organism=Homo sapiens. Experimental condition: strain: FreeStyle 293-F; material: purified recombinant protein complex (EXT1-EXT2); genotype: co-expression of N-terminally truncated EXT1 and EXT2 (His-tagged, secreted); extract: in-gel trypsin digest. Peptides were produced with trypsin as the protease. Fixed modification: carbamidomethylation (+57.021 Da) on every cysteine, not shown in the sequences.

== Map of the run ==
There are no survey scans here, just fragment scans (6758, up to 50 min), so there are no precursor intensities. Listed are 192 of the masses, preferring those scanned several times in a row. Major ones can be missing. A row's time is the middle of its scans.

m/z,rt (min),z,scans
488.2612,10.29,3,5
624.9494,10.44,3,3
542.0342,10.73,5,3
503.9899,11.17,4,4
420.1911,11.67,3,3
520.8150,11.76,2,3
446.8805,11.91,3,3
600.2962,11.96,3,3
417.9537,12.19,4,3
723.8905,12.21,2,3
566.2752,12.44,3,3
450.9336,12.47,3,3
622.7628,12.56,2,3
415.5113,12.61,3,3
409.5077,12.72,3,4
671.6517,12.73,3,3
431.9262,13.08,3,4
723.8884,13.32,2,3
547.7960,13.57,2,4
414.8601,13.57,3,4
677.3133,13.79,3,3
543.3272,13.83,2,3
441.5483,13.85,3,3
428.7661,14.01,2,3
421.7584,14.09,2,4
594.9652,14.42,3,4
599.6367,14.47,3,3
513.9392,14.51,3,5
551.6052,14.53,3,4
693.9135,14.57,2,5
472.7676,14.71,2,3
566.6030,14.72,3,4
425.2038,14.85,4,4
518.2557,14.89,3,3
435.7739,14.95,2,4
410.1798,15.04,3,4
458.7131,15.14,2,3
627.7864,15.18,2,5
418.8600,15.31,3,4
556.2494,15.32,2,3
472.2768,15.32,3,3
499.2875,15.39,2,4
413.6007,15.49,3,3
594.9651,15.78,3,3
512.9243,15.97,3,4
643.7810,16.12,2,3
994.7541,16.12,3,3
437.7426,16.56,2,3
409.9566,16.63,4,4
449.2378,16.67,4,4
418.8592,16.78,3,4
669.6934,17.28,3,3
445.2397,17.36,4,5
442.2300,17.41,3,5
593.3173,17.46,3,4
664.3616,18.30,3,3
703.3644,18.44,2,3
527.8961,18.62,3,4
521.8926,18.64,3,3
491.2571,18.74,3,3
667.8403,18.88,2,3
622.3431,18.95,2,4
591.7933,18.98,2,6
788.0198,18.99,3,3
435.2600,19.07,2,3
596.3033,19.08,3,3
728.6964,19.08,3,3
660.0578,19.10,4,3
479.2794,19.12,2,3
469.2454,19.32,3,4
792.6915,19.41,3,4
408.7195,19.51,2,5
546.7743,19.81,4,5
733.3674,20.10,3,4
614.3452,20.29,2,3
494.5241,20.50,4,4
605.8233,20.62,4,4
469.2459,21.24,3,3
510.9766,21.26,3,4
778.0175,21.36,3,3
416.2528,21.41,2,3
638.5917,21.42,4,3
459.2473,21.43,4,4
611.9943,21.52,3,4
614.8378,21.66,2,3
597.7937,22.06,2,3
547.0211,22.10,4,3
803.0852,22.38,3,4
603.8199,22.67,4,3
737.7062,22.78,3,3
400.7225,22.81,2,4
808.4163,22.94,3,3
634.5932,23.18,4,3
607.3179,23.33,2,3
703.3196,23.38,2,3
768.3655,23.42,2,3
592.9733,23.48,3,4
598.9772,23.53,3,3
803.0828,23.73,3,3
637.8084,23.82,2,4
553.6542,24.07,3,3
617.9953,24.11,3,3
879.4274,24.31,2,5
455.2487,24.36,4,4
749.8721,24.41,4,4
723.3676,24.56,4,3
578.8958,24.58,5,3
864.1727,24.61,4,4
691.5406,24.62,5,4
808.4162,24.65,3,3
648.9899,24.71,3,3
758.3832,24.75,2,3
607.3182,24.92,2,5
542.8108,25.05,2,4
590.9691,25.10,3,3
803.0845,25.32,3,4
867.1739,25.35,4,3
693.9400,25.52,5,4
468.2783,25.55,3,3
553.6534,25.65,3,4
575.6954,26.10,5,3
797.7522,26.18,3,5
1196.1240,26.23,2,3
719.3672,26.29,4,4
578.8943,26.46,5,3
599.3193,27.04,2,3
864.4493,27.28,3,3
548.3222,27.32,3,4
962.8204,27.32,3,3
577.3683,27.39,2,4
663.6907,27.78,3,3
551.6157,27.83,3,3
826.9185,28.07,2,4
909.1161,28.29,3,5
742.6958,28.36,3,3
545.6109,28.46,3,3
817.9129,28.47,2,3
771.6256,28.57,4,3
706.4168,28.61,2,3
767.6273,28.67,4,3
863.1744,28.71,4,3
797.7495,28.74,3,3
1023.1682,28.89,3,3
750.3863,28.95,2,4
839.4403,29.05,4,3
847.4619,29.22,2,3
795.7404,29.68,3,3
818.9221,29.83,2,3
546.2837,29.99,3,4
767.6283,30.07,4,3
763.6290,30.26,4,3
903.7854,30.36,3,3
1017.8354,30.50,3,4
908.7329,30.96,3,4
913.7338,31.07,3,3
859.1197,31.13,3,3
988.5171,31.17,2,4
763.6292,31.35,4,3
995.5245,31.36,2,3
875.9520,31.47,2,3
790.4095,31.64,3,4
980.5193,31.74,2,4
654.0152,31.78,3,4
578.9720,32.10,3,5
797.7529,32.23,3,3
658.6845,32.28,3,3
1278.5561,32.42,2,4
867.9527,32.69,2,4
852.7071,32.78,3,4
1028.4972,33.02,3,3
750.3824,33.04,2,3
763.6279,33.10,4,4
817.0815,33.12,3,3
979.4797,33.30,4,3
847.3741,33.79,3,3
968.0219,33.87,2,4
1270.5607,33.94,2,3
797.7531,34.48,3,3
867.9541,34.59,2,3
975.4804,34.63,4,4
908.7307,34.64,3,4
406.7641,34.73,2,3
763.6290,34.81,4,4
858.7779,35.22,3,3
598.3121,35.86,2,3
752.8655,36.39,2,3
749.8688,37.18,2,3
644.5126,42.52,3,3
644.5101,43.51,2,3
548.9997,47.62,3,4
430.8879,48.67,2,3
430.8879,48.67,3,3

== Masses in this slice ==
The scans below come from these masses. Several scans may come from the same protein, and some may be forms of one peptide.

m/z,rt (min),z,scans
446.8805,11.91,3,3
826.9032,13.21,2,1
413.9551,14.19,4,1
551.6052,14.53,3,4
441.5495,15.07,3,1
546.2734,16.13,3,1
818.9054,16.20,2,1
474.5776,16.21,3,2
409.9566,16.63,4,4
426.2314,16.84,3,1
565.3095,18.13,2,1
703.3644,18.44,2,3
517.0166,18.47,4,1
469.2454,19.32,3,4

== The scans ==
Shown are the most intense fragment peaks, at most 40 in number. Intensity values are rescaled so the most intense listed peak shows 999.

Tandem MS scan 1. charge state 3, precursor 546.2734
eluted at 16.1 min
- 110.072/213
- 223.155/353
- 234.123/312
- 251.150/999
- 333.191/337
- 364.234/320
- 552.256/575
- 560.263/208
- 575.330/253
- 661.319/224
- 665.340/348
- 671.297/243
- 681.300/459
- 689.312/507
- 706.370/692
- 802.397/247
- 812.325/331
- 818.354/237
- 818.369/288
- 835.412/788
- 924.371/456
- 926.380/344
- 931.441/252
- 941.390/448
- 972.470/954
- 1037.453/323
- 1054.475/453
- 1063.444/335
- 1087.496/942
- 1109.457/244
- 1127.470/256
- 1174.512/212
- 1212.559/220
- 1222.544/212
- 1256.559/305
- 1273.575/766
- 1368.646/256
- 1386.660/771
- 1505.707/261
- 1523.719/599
Rank 1: LHLWDHEMNKWK
Probability correct: 99%
From: Exostosin-2 (EXT2, Q93063)
Labelled peaks:
- 110.072/213 [Imm-H]
- 223.155/353 [a(2)]
- 234.123/312 [none]
- 251.150/999 [b(2)]
- 333.191/337 [y(2)]
- 364.234/320 [b(3)]
- 552.256/575 [internal HLWD]
- 560.263/208 [internal MNKW]
- 575.330/253 [y(4)]
- 661.319/224 [none]
- 665.340/348 [b(5)]
- 671.297/243 [none]
- 681.300/459 [none]
- 689.312/507 [none]
- 706.370/692 [y(5)]
- 802.397/247 [b(6)]
- 812.325/331 [none]
- 818.354/237 [none]
- 818.369/288 [none]
- 835.412/788 [y(6)]
- 924.371/456 [none]
- 926.380/344 [none]
- 931.441/252 [b(7)]
- 941.390/448 [none]
- 972.470/954 [y(7)]
- 1037.453/323 [none]
- 1054.475/453 [none]
- 1063.444/335 [none]
- 1087.496/942 [y(8)]
- 1109.457/244 [none]
- 1127.470/256 [none]
- 1174.512/212 [none]
- 1212.559/220 [none]
- 1222.544/212 [none]
- 1256.559/305 [y(9)-NH3]
- 1273.575/766 [y(9)]
- 1368.646/256 [y(10)-H2O]
- 1386.660/771 [y(10)]
- 1505.707/261 [y(11)-H2O]
- 1523.719/599 [y(11)]

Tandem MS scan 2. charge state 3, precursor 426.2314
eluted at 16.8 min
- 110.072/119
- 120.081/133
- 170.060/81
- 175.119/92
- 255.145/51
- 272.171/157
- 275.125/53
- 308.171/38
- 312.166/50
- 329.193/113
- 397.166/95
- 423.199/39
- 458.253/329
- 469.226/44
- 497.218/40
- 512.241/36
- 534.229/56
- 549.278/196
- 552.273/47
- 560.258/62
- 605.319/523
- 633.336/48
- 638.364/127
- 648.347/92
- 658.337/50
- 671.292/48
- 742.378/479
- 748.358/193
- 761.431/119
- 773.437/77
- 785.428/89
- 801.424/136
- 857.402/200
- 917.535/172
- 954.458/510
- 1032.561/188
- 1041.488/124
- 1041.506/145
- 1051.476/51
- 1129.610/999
Rank 1: FPDRLVGYPGR
Probability correct: 95%
From: Exostosin-2 (EXT2, Q93063)
Labelled peaks:
- 110.072/119 [none]
- 120.081/133 [Imm-F]
- 170.060/81 [none]
- 175.119/92 [y(1)]
- 255.145/51 [none]
- 272.171/157 [none]
- 275.125/53 [none]
- 308.171/38 [none]
- 312.166/50 [y(3)-NH3]
- 329.193/113 [y(3)]
- 397.166/95 [none]
- 423.199/39 [none]
- 458.253/329 [none]
- 469.226/44 [none]
- 497.218/40 [none]
- 512.241/36 [none]
- 534.229/56 [none]
- 549.278/196 [y(5)]
- 552.273/47 [none]
- 560.258/62 [none]
- 605.319/523 [none]
- 633.336/48 [none]
- 638.364/127 [internal PDRLVG]
- 648.347/92 [y(6)]
- 658.337/50 [none]
- 671.292/48 [none]
- 742.378/479 [none]
- 748.358/193 [none]
- 761.431/119 [y(7)]
- 773.437/77 [none]
- 785.428/89 [b(7)]
- 801.424/136 [none]
- 857.402/200 [none]
- 917.535/172 [y(8)]
- 954.458/510 [none]
- 1032.561/188 [y(9)]
- 1041.488/124 [none]
- 1041.506/145 [none]
- 1051.476/51 [none]
- 1129.610/999 [y(10)]

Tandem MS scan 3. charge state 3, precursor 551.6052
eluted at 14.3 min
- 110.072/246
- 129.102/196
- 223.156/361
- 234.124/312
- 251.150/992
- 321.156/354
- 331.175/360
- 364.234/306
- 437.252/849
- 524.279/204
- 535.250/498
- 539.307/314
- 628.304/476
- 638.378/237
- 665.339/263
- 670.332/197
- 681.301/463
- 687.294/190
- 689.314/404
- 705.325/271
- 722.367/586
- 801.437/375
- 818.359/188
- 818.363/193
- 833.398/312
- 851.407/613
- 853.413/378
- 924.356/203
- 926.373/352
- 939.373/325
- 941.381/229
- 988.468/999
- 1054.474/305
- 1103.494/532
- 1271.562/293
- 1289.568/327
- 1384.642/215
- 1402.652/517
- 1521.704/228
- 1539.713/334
Against scan 1, the neutral mass is about 16.00 Da heavier. The peaks in common include scan 1's b(2), b(3) and b(5). Moved by the same mass: scan 1's y(5) to 722.367, y(6) to 851.407, y(7) to 988.468, y(8) to 1103.494, y(9) to 1289.568.
Rank 1: LHLWDHEM[+15.9949]NKWK
Probability correct: 80%
Other contenders: LHLWDHEMNKW[+15.9949]K (15%)
Too few site-determining ions to place the modification firmly.
From: Exostosin-2 (EXT2, Q93063)
Labelled peaks (first sequence):
- 110.072/246 [Imm-H]
- 129.102/196 [y(1)-H2O]
- 223.156/361 [a(2)]
- 234.124/312 [none]
- 251.150/992 [b(2)]
- 321.156/354 [none]
- 331.175/360 [none]
- 364.234/306 [b(3)]
- 437.252/849 [none]
- 524.279/204 [none]
- 535.250/498 [none]
- 539.307/314 [none]
- 628.304/476 [none]
- 638.378/237 [none]
- 665.339/263 [b(5)]
- 670.332/197 [none]
- 681.301/463 [none]
- 687.294/190 [none]
- 689.314/404 [none]
- 705.325/271 [none]
- 722.367/586 [y(5)]
- 801.437/375 [none]
- 818.359/188 [none]
- 818.363/193 [none]
- 833.398/312 [y(6)-H2O]
- 851.407/613 [y(6)]
- 853.413/378 [none]
- 924.356/203 [none]
- 926.373/352 [none]
- 939.373/325 [none]
- 941.381/229 [none]
- 988.468/999 [y(7)]
- 1054.474/305 [none]
- 1103.494/532 [y(8)]
- 1271.562/293 [y(9)-H2O]
- 1289.568/327 [y(9)]
- 1384.642/215 [y(10)-H2O]
- 1402.652/517 [y(10)]
- 1521.704/228 [y(11)-H2O]
- 1539.713/334 [y(11)]

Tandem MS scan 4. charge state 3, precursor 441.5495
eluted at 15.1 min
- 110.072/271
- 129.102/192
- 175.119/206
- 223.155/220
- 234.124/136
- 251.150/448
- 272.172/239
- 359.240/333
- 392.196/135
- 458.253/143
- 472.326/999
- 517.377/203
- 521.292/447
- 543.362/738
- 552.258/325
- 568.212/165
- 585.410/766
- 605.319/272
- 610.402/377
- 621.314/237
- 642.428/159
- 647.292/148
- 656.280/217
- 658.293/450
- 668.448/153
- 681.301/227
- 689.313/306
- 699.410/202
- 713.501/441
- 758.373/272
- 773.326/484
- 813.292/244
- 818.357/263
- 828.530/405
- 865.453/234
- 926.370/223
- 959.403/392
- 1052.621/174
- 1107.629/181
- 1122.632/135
Relative to scan 1, the neutral mass is about 314.17 Da lighter. Shared peaks include scan 1's b(2). Moved by the same mass: that scan's y(5) to 392.196 (y(3) here), y(7) to 658.293 (y(5) here), y(8) to 773.326 (y(6) here), y(9) to 959.403 (y(7) here).
Rank 1: LHLWDHEMNK
Probability correct: 99%
From: Exostosin-2 (EXT2, Q93063)
Labelled peaks:
- 110.072/271 [Imm-H]
- 129.102/192 [y(1)-H2O]
- 175.119/206 [none]
- 223.155/220 [a(2)]
- 234.124/136 [none]
- 251.150/448 [b(2)]
- 272.172/239 [none]
- 359.240/333 [none]
- 392.196/135 [y(3)]
- 458.253/143 [none]
- 472.326/999 [none]
- 517.377/203 [none]
- 521.292/447 [none]
- 543.362/738 [none]
- 552.258/325 [none]
- 568.212/165 [none]
- 585.410/766 [none]
- 605.319/272 [none]
- 610.402/377 [none]
- 621.314/237 [none]
- 642.428/159 [none]
- 647.292/148 [none]
- 656.280/217 [none]
- 658.293/450 [y(5)]
- 668.448/153 [none]
- 681.301/227 [none]
- 689.313/306 [none]
- 699.410/202 [none]
- 713.501/441 [none]
- 758.373/272 [none]
- 773.326/484 [y(6)]
- 813.292/244 [none]
- 818.357/263 [none]
- 828.530/405 [none]
- 865.453/234 [none]
- 926.370/223 [none]
- 959.403/392 [y(7)]
- 1052.621/174 [none]
- 1107.629/181 [none]
- 1122.632/135 [none]

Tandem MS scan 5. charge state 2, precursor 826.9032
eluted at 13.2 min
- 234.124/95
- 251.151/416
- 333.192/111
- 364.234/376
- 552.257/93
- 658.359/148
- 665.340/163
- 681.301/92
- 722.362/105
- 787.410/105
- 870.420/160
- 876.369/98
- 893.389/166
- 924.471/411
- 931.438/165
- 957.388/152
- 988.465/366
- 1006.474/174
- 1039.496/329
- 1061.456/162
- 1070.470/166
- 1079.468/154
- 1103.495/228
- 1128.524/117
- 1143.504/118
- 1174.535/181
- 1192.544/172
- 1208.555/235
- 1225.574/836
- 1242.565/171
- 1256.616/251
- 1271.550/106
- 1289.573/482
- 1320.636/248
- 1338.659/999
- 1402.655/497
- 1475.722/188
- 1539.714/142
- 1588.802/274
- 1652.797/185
Compared with scan 1, the neutral mass is about 15.99 Da heavier. Recurring here: scan 1's b(2), b(3), b(5), b(7) and y(2). Shifted by that mass: that scan's y(5) to 722.362, y(7) to 988.465, y(8) to 1103.495, y(9) to 1289.573, y(10) to 1402.655.
Rank 1: LHLWDHEM[+15.9949]NKWK
Probability correct: 99%
From: Exostosin-2 (EXT2, Q93063)
Labelled peaks:
- 234.124/95 [none]
- 251.151/416 [b(2)]
- 333.192/111 [y(2)]
- 364.234/376 [b(3)]
- 552.257/93 [internal HLWD]
- 658.359/148 [none]
- 665.340/163 [b(5)]
- 681.301/92 [none]
- 722.362/105 [y(5)]
- 787.410/105 [y(6)-CH4SO]
- 870.420/160 [none]
- 876.369/98 [none]
- 893.389/166 [none]
- 924.471/411 [y(7)-CH4SO]
- 931.438/165 [b(7)]
- 957.388/152 [none]
- 988.465/366 [y(7)]
- 1006.474/174 [none]
- 1039.496/329 [y(8)-CH4SO]
- 1061.456/162 [none]
- 1070.470/166 [none]
- 1079.468/154 [none]
- 1103.495/228 [y(8)]
- 1128.524/117 [b(9)-CH4SO]
- 1143.504/118 [none]
- 1174.535/181 [none]
- 1192.544/172 [none]
- 1208.555/235 [none]
- 1225.574/836 [y(9)-CH4SO]
- 1242.565/171 [none]
- 1256.616/251 [b(10)-CH4SO]
- 1271.550/106 [none]
- 1289.573/482 [y(9)]
- 1320.636/248 [none]
- 1338.659/999 [y(10)-CH4SO]
- 1402.655/497 [y(10)]
- 1475.722/188 [y(11)-CH4SO]
- 1539.714/142 [y(11)]
- 1588.802/274 [none]
- 1652.797/185 [precursor]

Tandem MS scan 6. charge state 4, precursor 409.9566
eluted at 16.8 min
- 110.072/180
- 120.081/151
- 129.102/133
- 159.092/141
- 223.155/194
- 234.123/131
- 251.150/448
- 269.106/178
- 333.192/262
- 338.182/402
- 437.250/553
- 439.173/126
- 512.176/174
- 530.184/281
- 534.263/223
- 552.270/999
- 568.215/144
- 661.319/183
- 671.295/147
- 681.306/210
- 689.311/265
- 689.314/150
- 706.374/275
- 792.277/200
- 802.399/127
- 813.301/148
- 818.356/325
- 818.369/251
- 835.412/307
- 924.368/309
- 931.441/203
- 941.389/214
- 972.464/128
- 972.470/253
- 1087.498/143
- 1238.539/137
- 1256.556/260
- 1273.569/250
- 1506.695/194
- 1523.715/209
Same neutral mass as scan 1, in a different charge state. Recurring here: that scan's b(7), y(2), y(5), y(6), y(7), y(8), y(9) and y(11).
Rank 1: LHLWDHEMNKWK
Probability correct: 99%
From: Exostosin-2 (EXT2, Q93063)
Labelled peaks:
- 110.072/180 [Imm-H]
- 120.081/151 [none]
- 129.102/133 [y(1)-H2O]
- 159.092/141 [Imm-W]
- 223.155/194 [a(2)]
- 234.123/131 [none]
- 251.150/448 [b(2)]
- 269.106/178 [none]
- 333.192/262 [y(2)]
- 338.182/402 [none]
- 437.250/553 [none]
- 439.173/126 [internal WDH]
- 512.176/174 [none]
- 530.184/281 [none]
- 534.263/223 [none]
- 552.270/999 [none]
- 568.215/144 [internal WDHE]
- 661.319/183 [none]
- 671.295/147 [none]
- 681.306/210 [none]
- 689.311/265 [none]
- 689.314/150 [none]
- 706.374/275 [y(5)]
- 792.277/200 [none]
- 802.399/127 [b(6)]
- 813.301/148 [none]
- 818.356/325 [none]
- 818.369/251 [none]
- 835.412/307 [y(6)]
- 924.368/309 [none]
- 931.441/203 [b(7)]
- 941.389/214 [none]
- 972.464/128 [none]
- 972.470/253 [y(7)]
- 1087.498/143 [y(8)]
- 1238.539/137 [none]
- 1256.556/260 [y(9)-NH3]
- 1273.569/250 [y(9)]
- 1506.695/194 [y(11)-NH3]
- 1523.715/209 [y(11)]

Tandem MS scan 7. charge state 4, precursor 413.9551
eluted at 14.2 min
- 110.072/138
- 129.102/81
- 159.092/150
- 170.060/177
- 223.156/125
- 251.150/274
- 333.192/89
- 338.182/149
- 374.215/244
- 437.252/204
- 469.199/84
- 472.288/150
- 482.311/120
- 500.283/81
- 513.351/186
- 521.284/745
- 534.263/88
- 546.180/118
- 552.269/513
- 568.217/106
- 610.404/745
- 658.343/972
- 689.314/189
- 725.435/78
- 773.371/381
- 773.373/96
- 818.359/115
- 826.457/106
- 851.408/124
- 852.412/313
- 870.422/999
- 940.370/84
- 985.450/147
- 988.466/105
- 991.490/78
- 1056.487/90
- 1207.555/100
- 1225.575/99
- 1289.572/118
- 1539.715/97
Same neutral mass as scan 5, at another charge. Shared peaks include that scan's b(2), y(2), y(7), y(9) and y(11).
Rank 1: LHLWDHEM[+15.9949]NKWK
Probability correct: 90%
From: Exostosin-2 (EXT2, Q93063)
Labelled peaks:
- 110.072/138 [Imm-H]
- 129.102/81 [y(1)-H2O]
- 159.092/150 [Imm-W]
- 170.060/177 [none]
- 223.156/125 [a(2)]
- 251.150/274 [b(2)]
- 333.192/89 [y(2)]
- 338.182/149 [none]
- 374.215/244 [none]
- 437.252/204 [none]
- 469.199/84 [none]
- 472.288/150 [none]
- 482.311/120 [none]
- 500.283/81 [none]
- 513.351/186 [none]
- 521.284/745 [none]
- 534.263/88 [none]
- 546.180/118 [none]
- 552.269/513 [none]
- 568.217/106 [none]
- 610.404/745 [none]
- 658.343/972 [none]
- 689.314/189 [none]
- 725.435/78 [none]
- 773.371/381 [none]
- 773.373/96 [none]
- 818.359/115 [none]
- 826.457/106 [none]
- 851.408/124 [y(6)]
- 852.412/313 [none]
- 870.422/999 [none]
- 940.370/84 [none]
- 985.450/147 [none]
- 988.466/105 [y(7)]
- 991.490/78 [none]
- 1056.487/90 [none]
- 1207.555/100 [none]
- 1225.575/99 [y(9)-CH4SO]
- 1289.572/118 [y(9)]
- 1539.715/97 [y(11)]
Another precursor seems to contribute: WADPDHFAQR [z=3] - y(3) at 374.215, y(4) at 521.284, y(5) at 658.343, y(6) at 773.371, y(7) at 870.422, y(8) at 985.450, y(9) at 1056.487

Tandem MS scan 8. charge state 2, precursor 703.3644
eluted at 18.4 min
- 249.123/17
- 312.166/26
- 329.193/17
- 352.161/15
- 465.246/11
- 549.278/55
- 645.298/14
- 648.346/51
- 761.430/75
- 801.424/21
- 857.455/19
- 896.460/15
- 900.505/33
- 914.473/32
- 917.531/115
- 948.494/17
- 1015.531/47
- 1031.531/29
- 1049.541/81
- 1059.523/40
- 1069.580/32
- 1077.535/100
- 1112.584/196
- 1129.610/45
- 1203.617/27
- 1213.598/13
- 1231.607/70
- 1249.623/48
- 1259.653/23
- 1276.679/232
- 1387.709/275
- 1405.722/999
Relative to scan 2, the neutral mass is about 129.04 Da heavier. The peaks in common include that scan's y(3), y(5), y(6), y(7), y(8) and y(10). Moved by the same mass: scan 2's b(7) to 914.473 (b(8) here).
Rank 1: EFPDRLVGYPGR
Probability correct: 99%
From: Exostosin-2 (EXT2, Q93063)
Labelled peaks:
- 249.123/17 [a(2)]
- 312.166/26 [y(3)-NH3]
- 329.193/17 [y(3)]
- 352.161/15 [none]
- 465.246/11 [none]
- 549.278/55 [y(5)]
- 645.298/14 [b(5)]
- 648.346/51 [y(6)]
- 761.430/75 [y(7)]
- 801.424/21 [none]
- 857.455/19 [b(7)]
- 896.460/15 [b(8)-H2O]
- 900.505/33 [y(8)-NH3]
- 914.473/32 [b(8)]
- 917.531/115 [y(8)]
- 948.494/17 [none]
- 1015.531/47 [y(9)-NH3]
- 1031.531/29 [none]
- 1049.541/81 [a(9)]
- 1059.523/40 [b(9)-H2O]
- 1069.580/32 [none]
- 1077.535/100 [b(9)]
- 1112.584/196 [y(10)-NH3]
- 1129.610/45 [y(10)]
- 1203.617/27 [a(11)]
- 1213.598/13 [b(11)-H2O]
- 1231.607/70 [b(11)]
- 1249.623/48 [none]
- 1259.653/23 [y(11)-NH3]
- 1276.679/232 [y(11)]
- 1387.709/275 [none]
- 1405.722/999 [precursor]

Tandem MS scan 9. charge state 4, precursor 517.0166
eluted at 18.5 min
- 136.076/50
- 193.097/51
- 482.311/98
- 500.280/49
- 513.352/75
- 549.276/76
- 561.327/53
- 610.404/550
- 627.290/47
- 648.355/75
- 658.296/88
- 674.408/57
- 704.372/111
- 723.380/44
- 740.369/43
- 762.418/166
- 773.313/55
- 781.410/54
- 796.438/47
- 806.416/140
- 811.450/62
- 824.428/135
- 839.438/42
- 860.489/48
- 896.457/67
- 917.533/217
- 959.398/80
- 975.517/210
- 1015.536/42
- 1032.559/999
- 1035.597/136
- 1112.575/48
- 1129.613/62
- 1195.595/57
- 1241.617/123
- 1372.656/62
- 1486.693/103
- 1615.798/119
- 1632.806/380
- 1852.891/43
Compared with scan 4, the neutral mass is about 742.41 Da heavier. Shared peaks include scan 4's y(5), y(6) and y(7).
Rank 1: LVGYPGRLHLWDHEMNK
Probability correct: 90%
From: Exostosin-2 (EXT2, Q93063)
Labelled peaks:
- 136.076/50 [Imm-Y]
- 193.097/51 [none]
- 482.311/98 [none]
- 500.280/49 [none]
- 513.352/75 [none]
- 549.276/76 [none]
- 561.327/53 [none]
- 610.404/550 [none]
- 627.290/47 [none]
- 648.355/75 [none]
- 658.296/88 [y(5)]
- 674.408/57 [none]
- 704.372/111 [b(12)^2]
- 723.380/44 [none]
- 740.369/43 [none]
- 762.418/166 [none]
- 773.313/55 [y(6)]
- 781.410/54 [none]
- 796.438/47 [none]
- 806.416/140 [none]
- 811.450/62 [none]
- 824.428/135 [none]
- 839.438/42 [none]
- 860.489/48 [none]
- 896.457/67 [none]
- 917.533/217 [none]
- 959.398/80 [y(7)]
- 975.517/210 [none]
- 1015.536/42 [none]
- 1032.559/999 [none]
- 1035.597/136 [none]
- 1112.575/48 [none]
- 1129.613/62 [none]
- 1195.595/57 [none]
- 1241.617/123 [none]
- 1372.656/62 [none]
- 1486.693/103 [none]
- 1615.798/119 [y(13)-NH3]
- 1632.806/380 [y(13)]
- 1852.891/43 [y(15)]

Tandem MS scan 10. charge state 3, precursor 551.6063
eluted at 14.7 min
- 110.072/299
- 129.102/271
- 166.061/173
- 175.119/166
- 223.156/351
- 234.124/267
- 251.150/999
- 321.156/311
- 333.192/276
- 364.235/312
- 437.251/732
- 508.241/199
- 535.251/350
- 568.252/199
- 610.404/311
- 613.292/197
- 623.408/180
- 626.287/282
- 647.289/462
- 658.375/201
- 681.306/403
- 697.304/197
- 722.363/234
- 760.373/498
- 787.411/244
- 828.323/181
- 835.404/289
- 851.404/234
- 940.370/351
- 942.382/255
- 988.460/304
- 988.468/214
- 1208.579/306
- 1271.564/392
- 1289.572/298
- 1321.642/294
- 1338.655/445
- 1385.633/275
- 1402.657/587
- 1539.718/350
Same neutral mass as scan 5, in a different charge state, but 2 min later. The peaks in common include that scan's b(2), b(3), y(2), y(5), y(7), y(9), y(10) and y(11).
Rank 1: LHLWDHEM[+15.9949]NKWK
Probability correct: 99%
From: Exostosin-2 (EXT2, Q93063)
Labelled peaks:
- 110.072/299 [Imm-H]
- 129.102/271 [y(1)-H2O]
- 166.061/173 [none]
- 175.119/166 [none]
- 223.156/351 [a(2)]
- 234.124/267 [none]
- 251.150/999 [b(2)]
- 321.156/311 [none]
- 333.192/276 [y(2)]
- 364.235/312 [b(3)]
- 437.251/732 [none]
- 508.241/199 [none]
- 535.251/350 [none]
- 568.252/199 [none]
- 610.404/311 [none]
- 613.292/197 [none]
- 623.408/180 [none]
- 626.287/282 [none]
- 647.289/462 [none]
- 658.375/201 [none]
- 681.306/403 [none]
- 697.304/197 [none]
- 722.363/234 [y(5)]
- 760.373/498 [none]
- 787.411/244 [y(6)-CH4SO]
- 828.323/181 [none]
- 835.404/289 [none]
- 851.404/234 [y(6)]
- 940.370/351 [none]
- 942.382/255 [none]
- 988.460/304 [none]
- 988.468/214 [y(7)]
- 1208.579/306 [none]
- 1271.564/392 [y(9)-H2O]
- 1289.572/298 [y(9)]
- 1321.642/294 [none]
- 1338.655/445 [y(10)-CH4SO]
- 1385.633/275 [y(10)-NH3]
- 1402.657/587 [y(10)]
- 1539.718/350 [y(11)]

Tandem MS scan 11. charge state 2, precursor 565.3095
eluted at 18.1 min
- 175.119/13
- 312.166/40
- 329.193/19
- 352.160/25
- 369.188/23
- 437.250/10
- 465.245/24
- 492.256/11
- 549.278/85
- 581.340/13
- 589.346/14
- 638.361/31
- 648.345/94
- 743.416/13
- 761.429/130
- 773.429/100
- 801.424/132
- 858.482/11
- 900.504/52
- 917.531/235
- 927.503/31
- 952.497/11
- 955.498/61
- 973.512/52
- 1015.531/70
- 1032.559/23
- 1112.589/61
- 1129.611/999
Against scan 2, the neutral mass is about 147.07 Da lighter. Recurring here: scan 2's y(1), y(3), y(5), y(6), y(7), y(8) and y(9). Moved by the same mass: scan 2's b(7) to 638.361 (b(6) here).
Rank 1: PDRLVGYPGR
Probability correct: 99%
From: Exostosin-2 (EXT2, Q93063)
Labelled peaks:
- 175.119/13 [y(1)]
- 312.166/40 [y(3)-NH3]
- 329.193/19 [y(3)]
- 352.160/25 [b(3)-NH3]
- 369.188/23 [b(3)]
- 437.250/10 [none]
- 465.245/24 [b(4)-NH3]
- 492.256/11 [y(4)]
- 549.278/85 [y(5)]
- 581.340/13 [b(5)]
- 589.346/14 [none]
- 638.361/31 [b(6)]
- 648.345/94 [y(6)]
- 743.416/13 [none]
- 761.429/130 [y(7)]
- 773.429/100 [a(7)]
- 801.424/132 [b(7)]
- 858.482/11 [none]
- 900.504/52 [y(8)-NH3]
- 917.531/235 [y(8)]
- 927.503/31 [a(9)]
- 952.497/11 [none]
- 955.498/61 [b(9)]
- 973.512/52 [none]
- 1015.531/70 [y(9)-NH3]
- 1032.559/23 [y(9)]
- 1112.589/61 [none]
- 1129.611/999 [precursor]

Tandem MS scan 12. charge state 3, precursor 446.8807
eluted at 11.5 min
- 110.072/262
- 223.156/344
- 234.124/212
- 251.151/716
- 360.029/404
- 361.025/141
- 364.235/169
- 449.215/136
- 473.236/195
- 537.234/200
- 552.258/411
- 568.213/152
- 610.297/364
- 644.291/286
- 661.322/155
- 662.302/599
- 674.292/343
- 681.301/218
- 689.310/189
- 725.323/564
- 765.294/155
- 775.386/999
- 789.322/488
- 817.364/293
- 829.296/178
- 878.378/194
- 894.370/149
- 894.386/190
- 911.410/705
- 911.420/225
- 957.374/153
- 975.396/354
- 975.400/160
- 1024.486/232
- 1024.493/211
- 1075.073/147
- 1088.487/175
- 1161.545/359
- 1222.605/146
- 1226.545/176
Relative to scan 4, the neutral mass is about 15.99 Da heavier. Shared peaks include that scan's b(2). Moved by the same mass: scan 4's y(5) to 674.292, y(6) to 789.322, y(7) to 975.400.
Rank 1: LHLWDHEM[+15.9949]NK
Probability correct: 99%
From: Exostosin-2 (EXT2, Q93063)
Labelled peaks:
- 110.072/262 [Imm-H]
- 223.156/344 [a(2)]
- 234.124/212 [none]
- 251.151/716 [b(2)]
- 360.029/404 [none]
- 361.025/141 [none]
- 364.235/169 [b(3)]
- 449.215/136 [none]
- 473.236/195 [y(4)-CH4SO]
- 537.234/200 [y(4)]
- 552.258/411 [internal HLWD]
- 568.213/152 [internal WDHE]
- 610.297/364 [y(5)-CH4SO]
- 644.291/286 [none]
- 661.322/155 [none]
- 662.302/599 [none]
- 674.292/343 [y(5)]
- 681.301/218 [none]
- 689.310/189 [none]
- 725.323/564 [y(6)-CH4SO]
- 765.294/155 [none]
- 775.386/999 [none]
- 789.322/488 [y(6)]
- 817.364/293 [none]
- 829.296/178 [none]
- 878.378/194 [none]
- 894.370/149 [none]
- 894.386/190 [none]
- 911.410/705 [none]
- 911.420/225 [none]
- 957.374/153 [none]
- 975.396/354 [none]
- 975.400/160 [y(7)]
- 1024.486/232 [y(8)-CH4SO]
- 1024.493/211 [none]
- 1075.073/147 [none]
- 1088.487/175 [y(8)]
- 1161.545/359 [y(9)-CH4SO]
- 1222.605/146 [none]
- 1226.545/176 [none]

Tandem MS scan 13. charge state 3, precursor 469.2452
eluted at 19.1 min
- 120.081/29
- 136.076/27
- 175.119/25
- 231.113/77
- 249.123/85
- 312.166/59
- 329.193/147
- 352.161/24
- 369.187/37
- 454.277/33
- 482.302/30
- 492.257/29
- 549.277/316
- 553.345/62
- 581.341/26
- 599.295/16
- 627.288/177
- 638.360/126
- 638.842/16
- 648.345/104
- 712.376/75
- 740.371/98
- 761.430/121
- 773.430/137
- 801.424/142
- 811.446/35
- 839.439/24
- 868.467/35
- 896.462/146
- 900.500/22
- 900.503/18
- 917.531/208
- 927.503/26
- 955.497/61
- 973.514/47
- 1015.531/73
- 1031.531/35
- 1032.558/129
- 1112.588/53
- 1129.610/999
Same neutral mass as scan 8, at another charge. The peaks in common include that scan's y(3), y(5), y(6), y(7), y(8) and y(10).
Rank 1: EFPDRLVGYPGR
Probability correct: 99%
From: Exostosin-2 (EXT2, Q93063)
Labelled peaks:
- 120.081/29 [Imm-F]
- 136.076/27 [Imm-Y]
- 175.119/25 [y(1)]
- 231.113/77 [none]
- 249.123/85 [a(2)]
- 312.166/59 [y(3)-NH3]
- 329.193/147 [y(3)]
- 352.161/24 [none]
- 369.187/37 [internal PDR]
- 454.277/33 [none]
- 482.302/30 [none]
- 492.257/29 [y(4)]
- 549.277/316 [y(5)]
- 553.345/62 [none]
- 581.341/26 [internal PDRLV]
- 599.295/16 [none]
- 627.288/177 [b(5)-H2O]
- 638.360/126 [internal PDRLVG]
- 638.842/16 [y(11)^2]
- 648.345/104 [y(6)]
- 712.376/75 [none]
- 740.371/98 [b(6)-H2O]
- 761.430/121 [y(7)]
- 773.430/137 [none]
- 801.424/142 [none]
- 811.446/35 [none]
- 839.439/24 [b(7)-H2O]
- 868.467/35 [none]
- 896.462/146 [b(8)-H2O]
- 900.500/22 [none]
- 900.503/18 [y(8)-NH3]
- 917.531/208 [y(8)]
- 927.503/26 [none]
- 955.497/61 [none]
- 973.514/47 [none]
- 1015.531/73 [y(9)-NH3]
- 1031.531/35 [none]
- 1032.558/129 [y(9)]
- 1112.588/53 [y(10)-NH3]
- 1129.610/999 [y(10)]

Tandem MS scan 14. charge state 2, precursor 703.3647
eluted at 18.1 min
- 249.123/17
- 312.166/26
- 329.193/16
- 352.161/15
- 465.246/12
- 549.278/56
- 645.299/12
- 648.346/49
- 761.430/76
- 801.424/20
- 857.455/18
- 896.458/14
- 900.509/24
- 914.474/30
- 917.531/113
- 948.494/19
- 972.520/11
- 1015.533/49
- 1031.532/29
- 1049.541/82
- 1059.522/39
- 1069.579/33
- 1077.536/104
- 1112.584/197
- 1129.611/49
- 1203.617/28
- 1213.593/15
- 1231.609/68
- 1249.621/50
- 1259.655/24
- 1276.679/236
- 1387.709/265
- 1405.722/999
Same precursor as scan 8 and at about the same time. Shared peaks include scan 8's b(11), y(3), y(5), y(6), y(7), y(8), y(10) and y(11).
Rank 1: EFPDRLVGYPGR
Probability correct: 99%
From: Exostosin-2 (EXT2, Q93063)
Labelled peaks:
- 249.123/17 [a(2)]
- 312.166/26 [y(3)-NH3]
- 329.193/16 [y(3)]
- 352.161/15 [none]
- 465.246/12 [none]
- 549.278/56 [y(5)]
- 645.299/12 [b(5)]
- 648.346/49 [y(6)]
- 761.430/76 [y(7)]
- 801.424/20 [none]
- 857.455/18 [b(7)]
- 896.458/14 [b(8)-H2O]
- 900.509/24 [y(8)-NH3]
- 914.474/30 [b(8)]
- 917.531/113 [y(8)]
- 948.494/19 [none]
- 972.520/11 [none]
- 1015.533/49 [y(9)-NH3]
- 1031.532/29 [none]
- 1049.541/82 [a(9)]
- 1059.522/39 [b(9)-H2O]
- 1069.579/33 [none]
- 1077.536/104 [b(9)]
- 1112.584/197 [y(10)-NH3]
- 1129.611/49 [y(10)]
- 1203.617/28 [a(11)]
- 1213.593/15 [b(11)-H2O]
- 1231.609/68 [b(11)]
- 1249.621/50 [none]
- 1259.655/24 [y(11)-NH3]
- 1276.679/236 [y(11)]
- 1387.709/265 [none]
- 1405.722/999 [precursor]

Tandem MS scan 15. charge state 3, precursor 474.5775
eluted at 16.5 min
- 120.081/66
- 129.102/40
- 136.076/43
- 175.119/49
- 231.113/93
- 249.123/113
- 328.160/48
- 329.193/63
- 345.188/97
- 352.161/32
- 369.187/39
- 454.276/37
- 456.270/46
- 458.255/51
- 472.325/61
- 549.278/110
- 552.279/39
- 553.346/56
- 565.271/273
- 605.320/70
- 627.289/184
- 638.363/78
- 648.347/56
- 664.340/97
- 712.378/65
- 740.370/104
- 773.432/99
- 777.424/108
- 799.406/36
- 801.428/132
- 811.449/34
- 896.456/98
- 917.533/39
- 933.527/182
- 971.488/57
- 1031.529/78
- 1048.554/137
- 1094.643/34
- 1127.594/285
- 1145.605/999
Relative to scan 14, the neutral mass is about 16.00 Da heavier. Moved by the same mass: scan 14's y(3) to 345.188, y(5) to 565.271, y(6) to 664.340, y(7) to 777.424, y(8) to 933.527.
Rank 1: EFPDRLVGYP[+15.9949]GR
Probability correct: 70%
From: Exostosin-2 (EXT2, Q93063), if the peptide is right
Labelled peaks:
- 120.081/66 [Imm-F]
- 129.102/40 [none]
- 136.076/43 [Imm-Y]
- 175.119/49 [y(1)]
- 231.113/93 [none]
- 249.123/113 [a(2)]
- 328.160/48 [y(3)-NH3]
- 329.193/63 [none]
- 345.188/97 [y(3)]
- 352.161/32 [none]
- 369.187/39 [internal PDR]
- 454.276/37 [none]
- 456.270/46 [none]
- 458.255/51 [none]
- 472.325/61 [none]
- 549.278/110 [none]
- 552.279/39 [none]
- 553.346/56 [none]
- 565.271/273 [y(5)]
- 605.320/70 [none]
- 627.289/184 [b(5)-H2O]
- 638.363/78 [internal PDRLVG]
- 648.347/56 [none]
- 664.340/97 [y(6)]
- 712.378/65 [none]
- 740.370/104 [b(6)-H2O]
- 773.432/99 [none]
- 777.424/108 [y(7)]
- 799.406/36 [none]
- 801.428/132 [none]
- 811.449/34 [none]
- 896.456/98 [b(8)-H2O]
- 917.533/39 [none]
- 933.527/182 [y(8)]
- 971.488/57 [none]
- 1031.529/78 [y(9)-NH3]
- 1048.554/137 [y(9)]
- 1094.643/34 [none]
- 1127.594/285 [y(10)-H2O]
- 1145.605/999 [y(10)]

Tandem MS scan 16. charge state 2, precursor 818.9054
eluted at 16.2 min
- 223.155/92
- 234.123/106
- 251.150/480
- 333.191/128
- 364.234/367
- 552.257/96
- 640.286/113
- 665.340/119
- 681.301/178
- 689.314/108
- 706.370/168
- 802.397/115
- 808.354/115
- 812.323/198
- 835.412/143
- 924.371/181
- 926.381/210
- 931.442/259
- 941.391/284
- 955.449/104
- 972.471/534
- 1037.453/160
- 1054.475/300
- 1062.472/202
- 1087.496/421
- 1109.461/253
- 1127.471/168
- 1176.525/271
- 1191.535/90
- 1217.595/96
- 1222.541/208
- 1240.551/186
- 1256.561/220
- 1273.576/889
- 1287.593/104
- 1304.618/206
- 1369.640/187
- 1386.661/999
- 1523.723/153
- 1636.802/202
Same neutral mass as scan 6, at another charge. Recurring here: that scan's b(7), y(2), y(5), y(6), y(7), y(8), y(9) and y(11).
Rank 1: LHLWDHEMNKWK
Probability correct: 99%
From: Exostosin-2 (EXT2, Q93063)
Labelled peaks:
- 223.155/92 [a(2)]
- 234.123/106 [none]
- 251.150/480 [b(2)]
- 333.191/128 [y(2)]
- 364.234/367 [b(3)]
- 552.257/96 [internal HLWD]
- 640.286/113 [none]
- 665.340/119 [b(5)]
- 681.301/178 [none]
- 689.314/108 [none]
- 706.370/168 [y(5)]
- 802.397/115 [b(6)]
- 808.354/115 [none]
- 812.323/198 [none]
- 835.412/143 [y(6)]
- 924.371/181 [none]
- 926.381/210 [none]
- 931.442/259 [b(7)]
- 941.391/284 [none]
- 955.449/104 [y(7)-NH3]
- 972.471/534 [y(7)]
- 1037.453/160 [none]
- 1054.475/300 [none]
- 1062.472/202 [b(8)]
- 1087.496/421 [y(8)]
- 1109.461/253 [none]
- 1127.471/168 [none]
- 1176.525/271 [b(9)]
- 1191.535/90 [none]
- 1217.595/96 [none]
- 1222.541/208 [none]
- 1240.551/186 [none]
- 1256.561/220 [y(9)-NH3]
- 1273.576/889 [y(9)]
- 1287.593/104 [b(10)-NH3]
- 1304.618/206 [b(10)]
- 1369.640/187 [y(10)-NH3]
- 1386.661/999 [y(10)]
- 1523.723/153 [y(11)]
- 1636.802/202 [precursor]

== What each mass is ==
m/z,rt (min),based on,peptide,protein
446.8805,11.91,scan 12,LHLWDHEM[+15.9949]NK,EXT2
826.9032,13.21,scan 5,LHLWDHEM[+15.9949]NKWK,EXT2
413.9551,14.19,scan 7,LHLWDHEM[+15.9949]NKWK,EXT2
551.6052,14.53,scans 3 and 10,LHLWDHEM[+15.9949]NKWK,EXT2
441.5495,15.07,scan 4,LHLWDHEMNK,EXT2
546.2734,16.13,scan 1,LHLWDHEMNKWK,EXT2
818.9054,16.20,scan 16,LHLWDHEMNKWK,EXT2
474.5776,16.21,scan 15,EFPDRLVGYP[+15.9949]GR (uncertain),"EXT2, if the peptide is right"
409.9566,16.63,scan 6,LHLWDHEMNKWK,EXT2
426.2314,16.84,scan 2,FPDRLVGYPGR,EXT2
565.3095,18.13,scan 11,PDRLVGYPGR,EXT2
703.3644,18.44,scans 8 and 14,EFPDRLVGYPGR,EXT2
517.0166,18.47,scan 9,LVGYPGRLHLWDHEMNK,EXT2
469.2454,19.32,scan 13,EFPDRLVGYPGR,EXT2

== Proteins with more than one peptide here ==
- Scans 1, 2, 3, 4, 5, 6, 7, 8, 9, 10, 11, 12, 13, 14 and 16: 6 peptides of Exostosin-2 (EXT2, Q93063). These scans cover residues 558-581 of its 718 residues. Scan 15 may belong here too.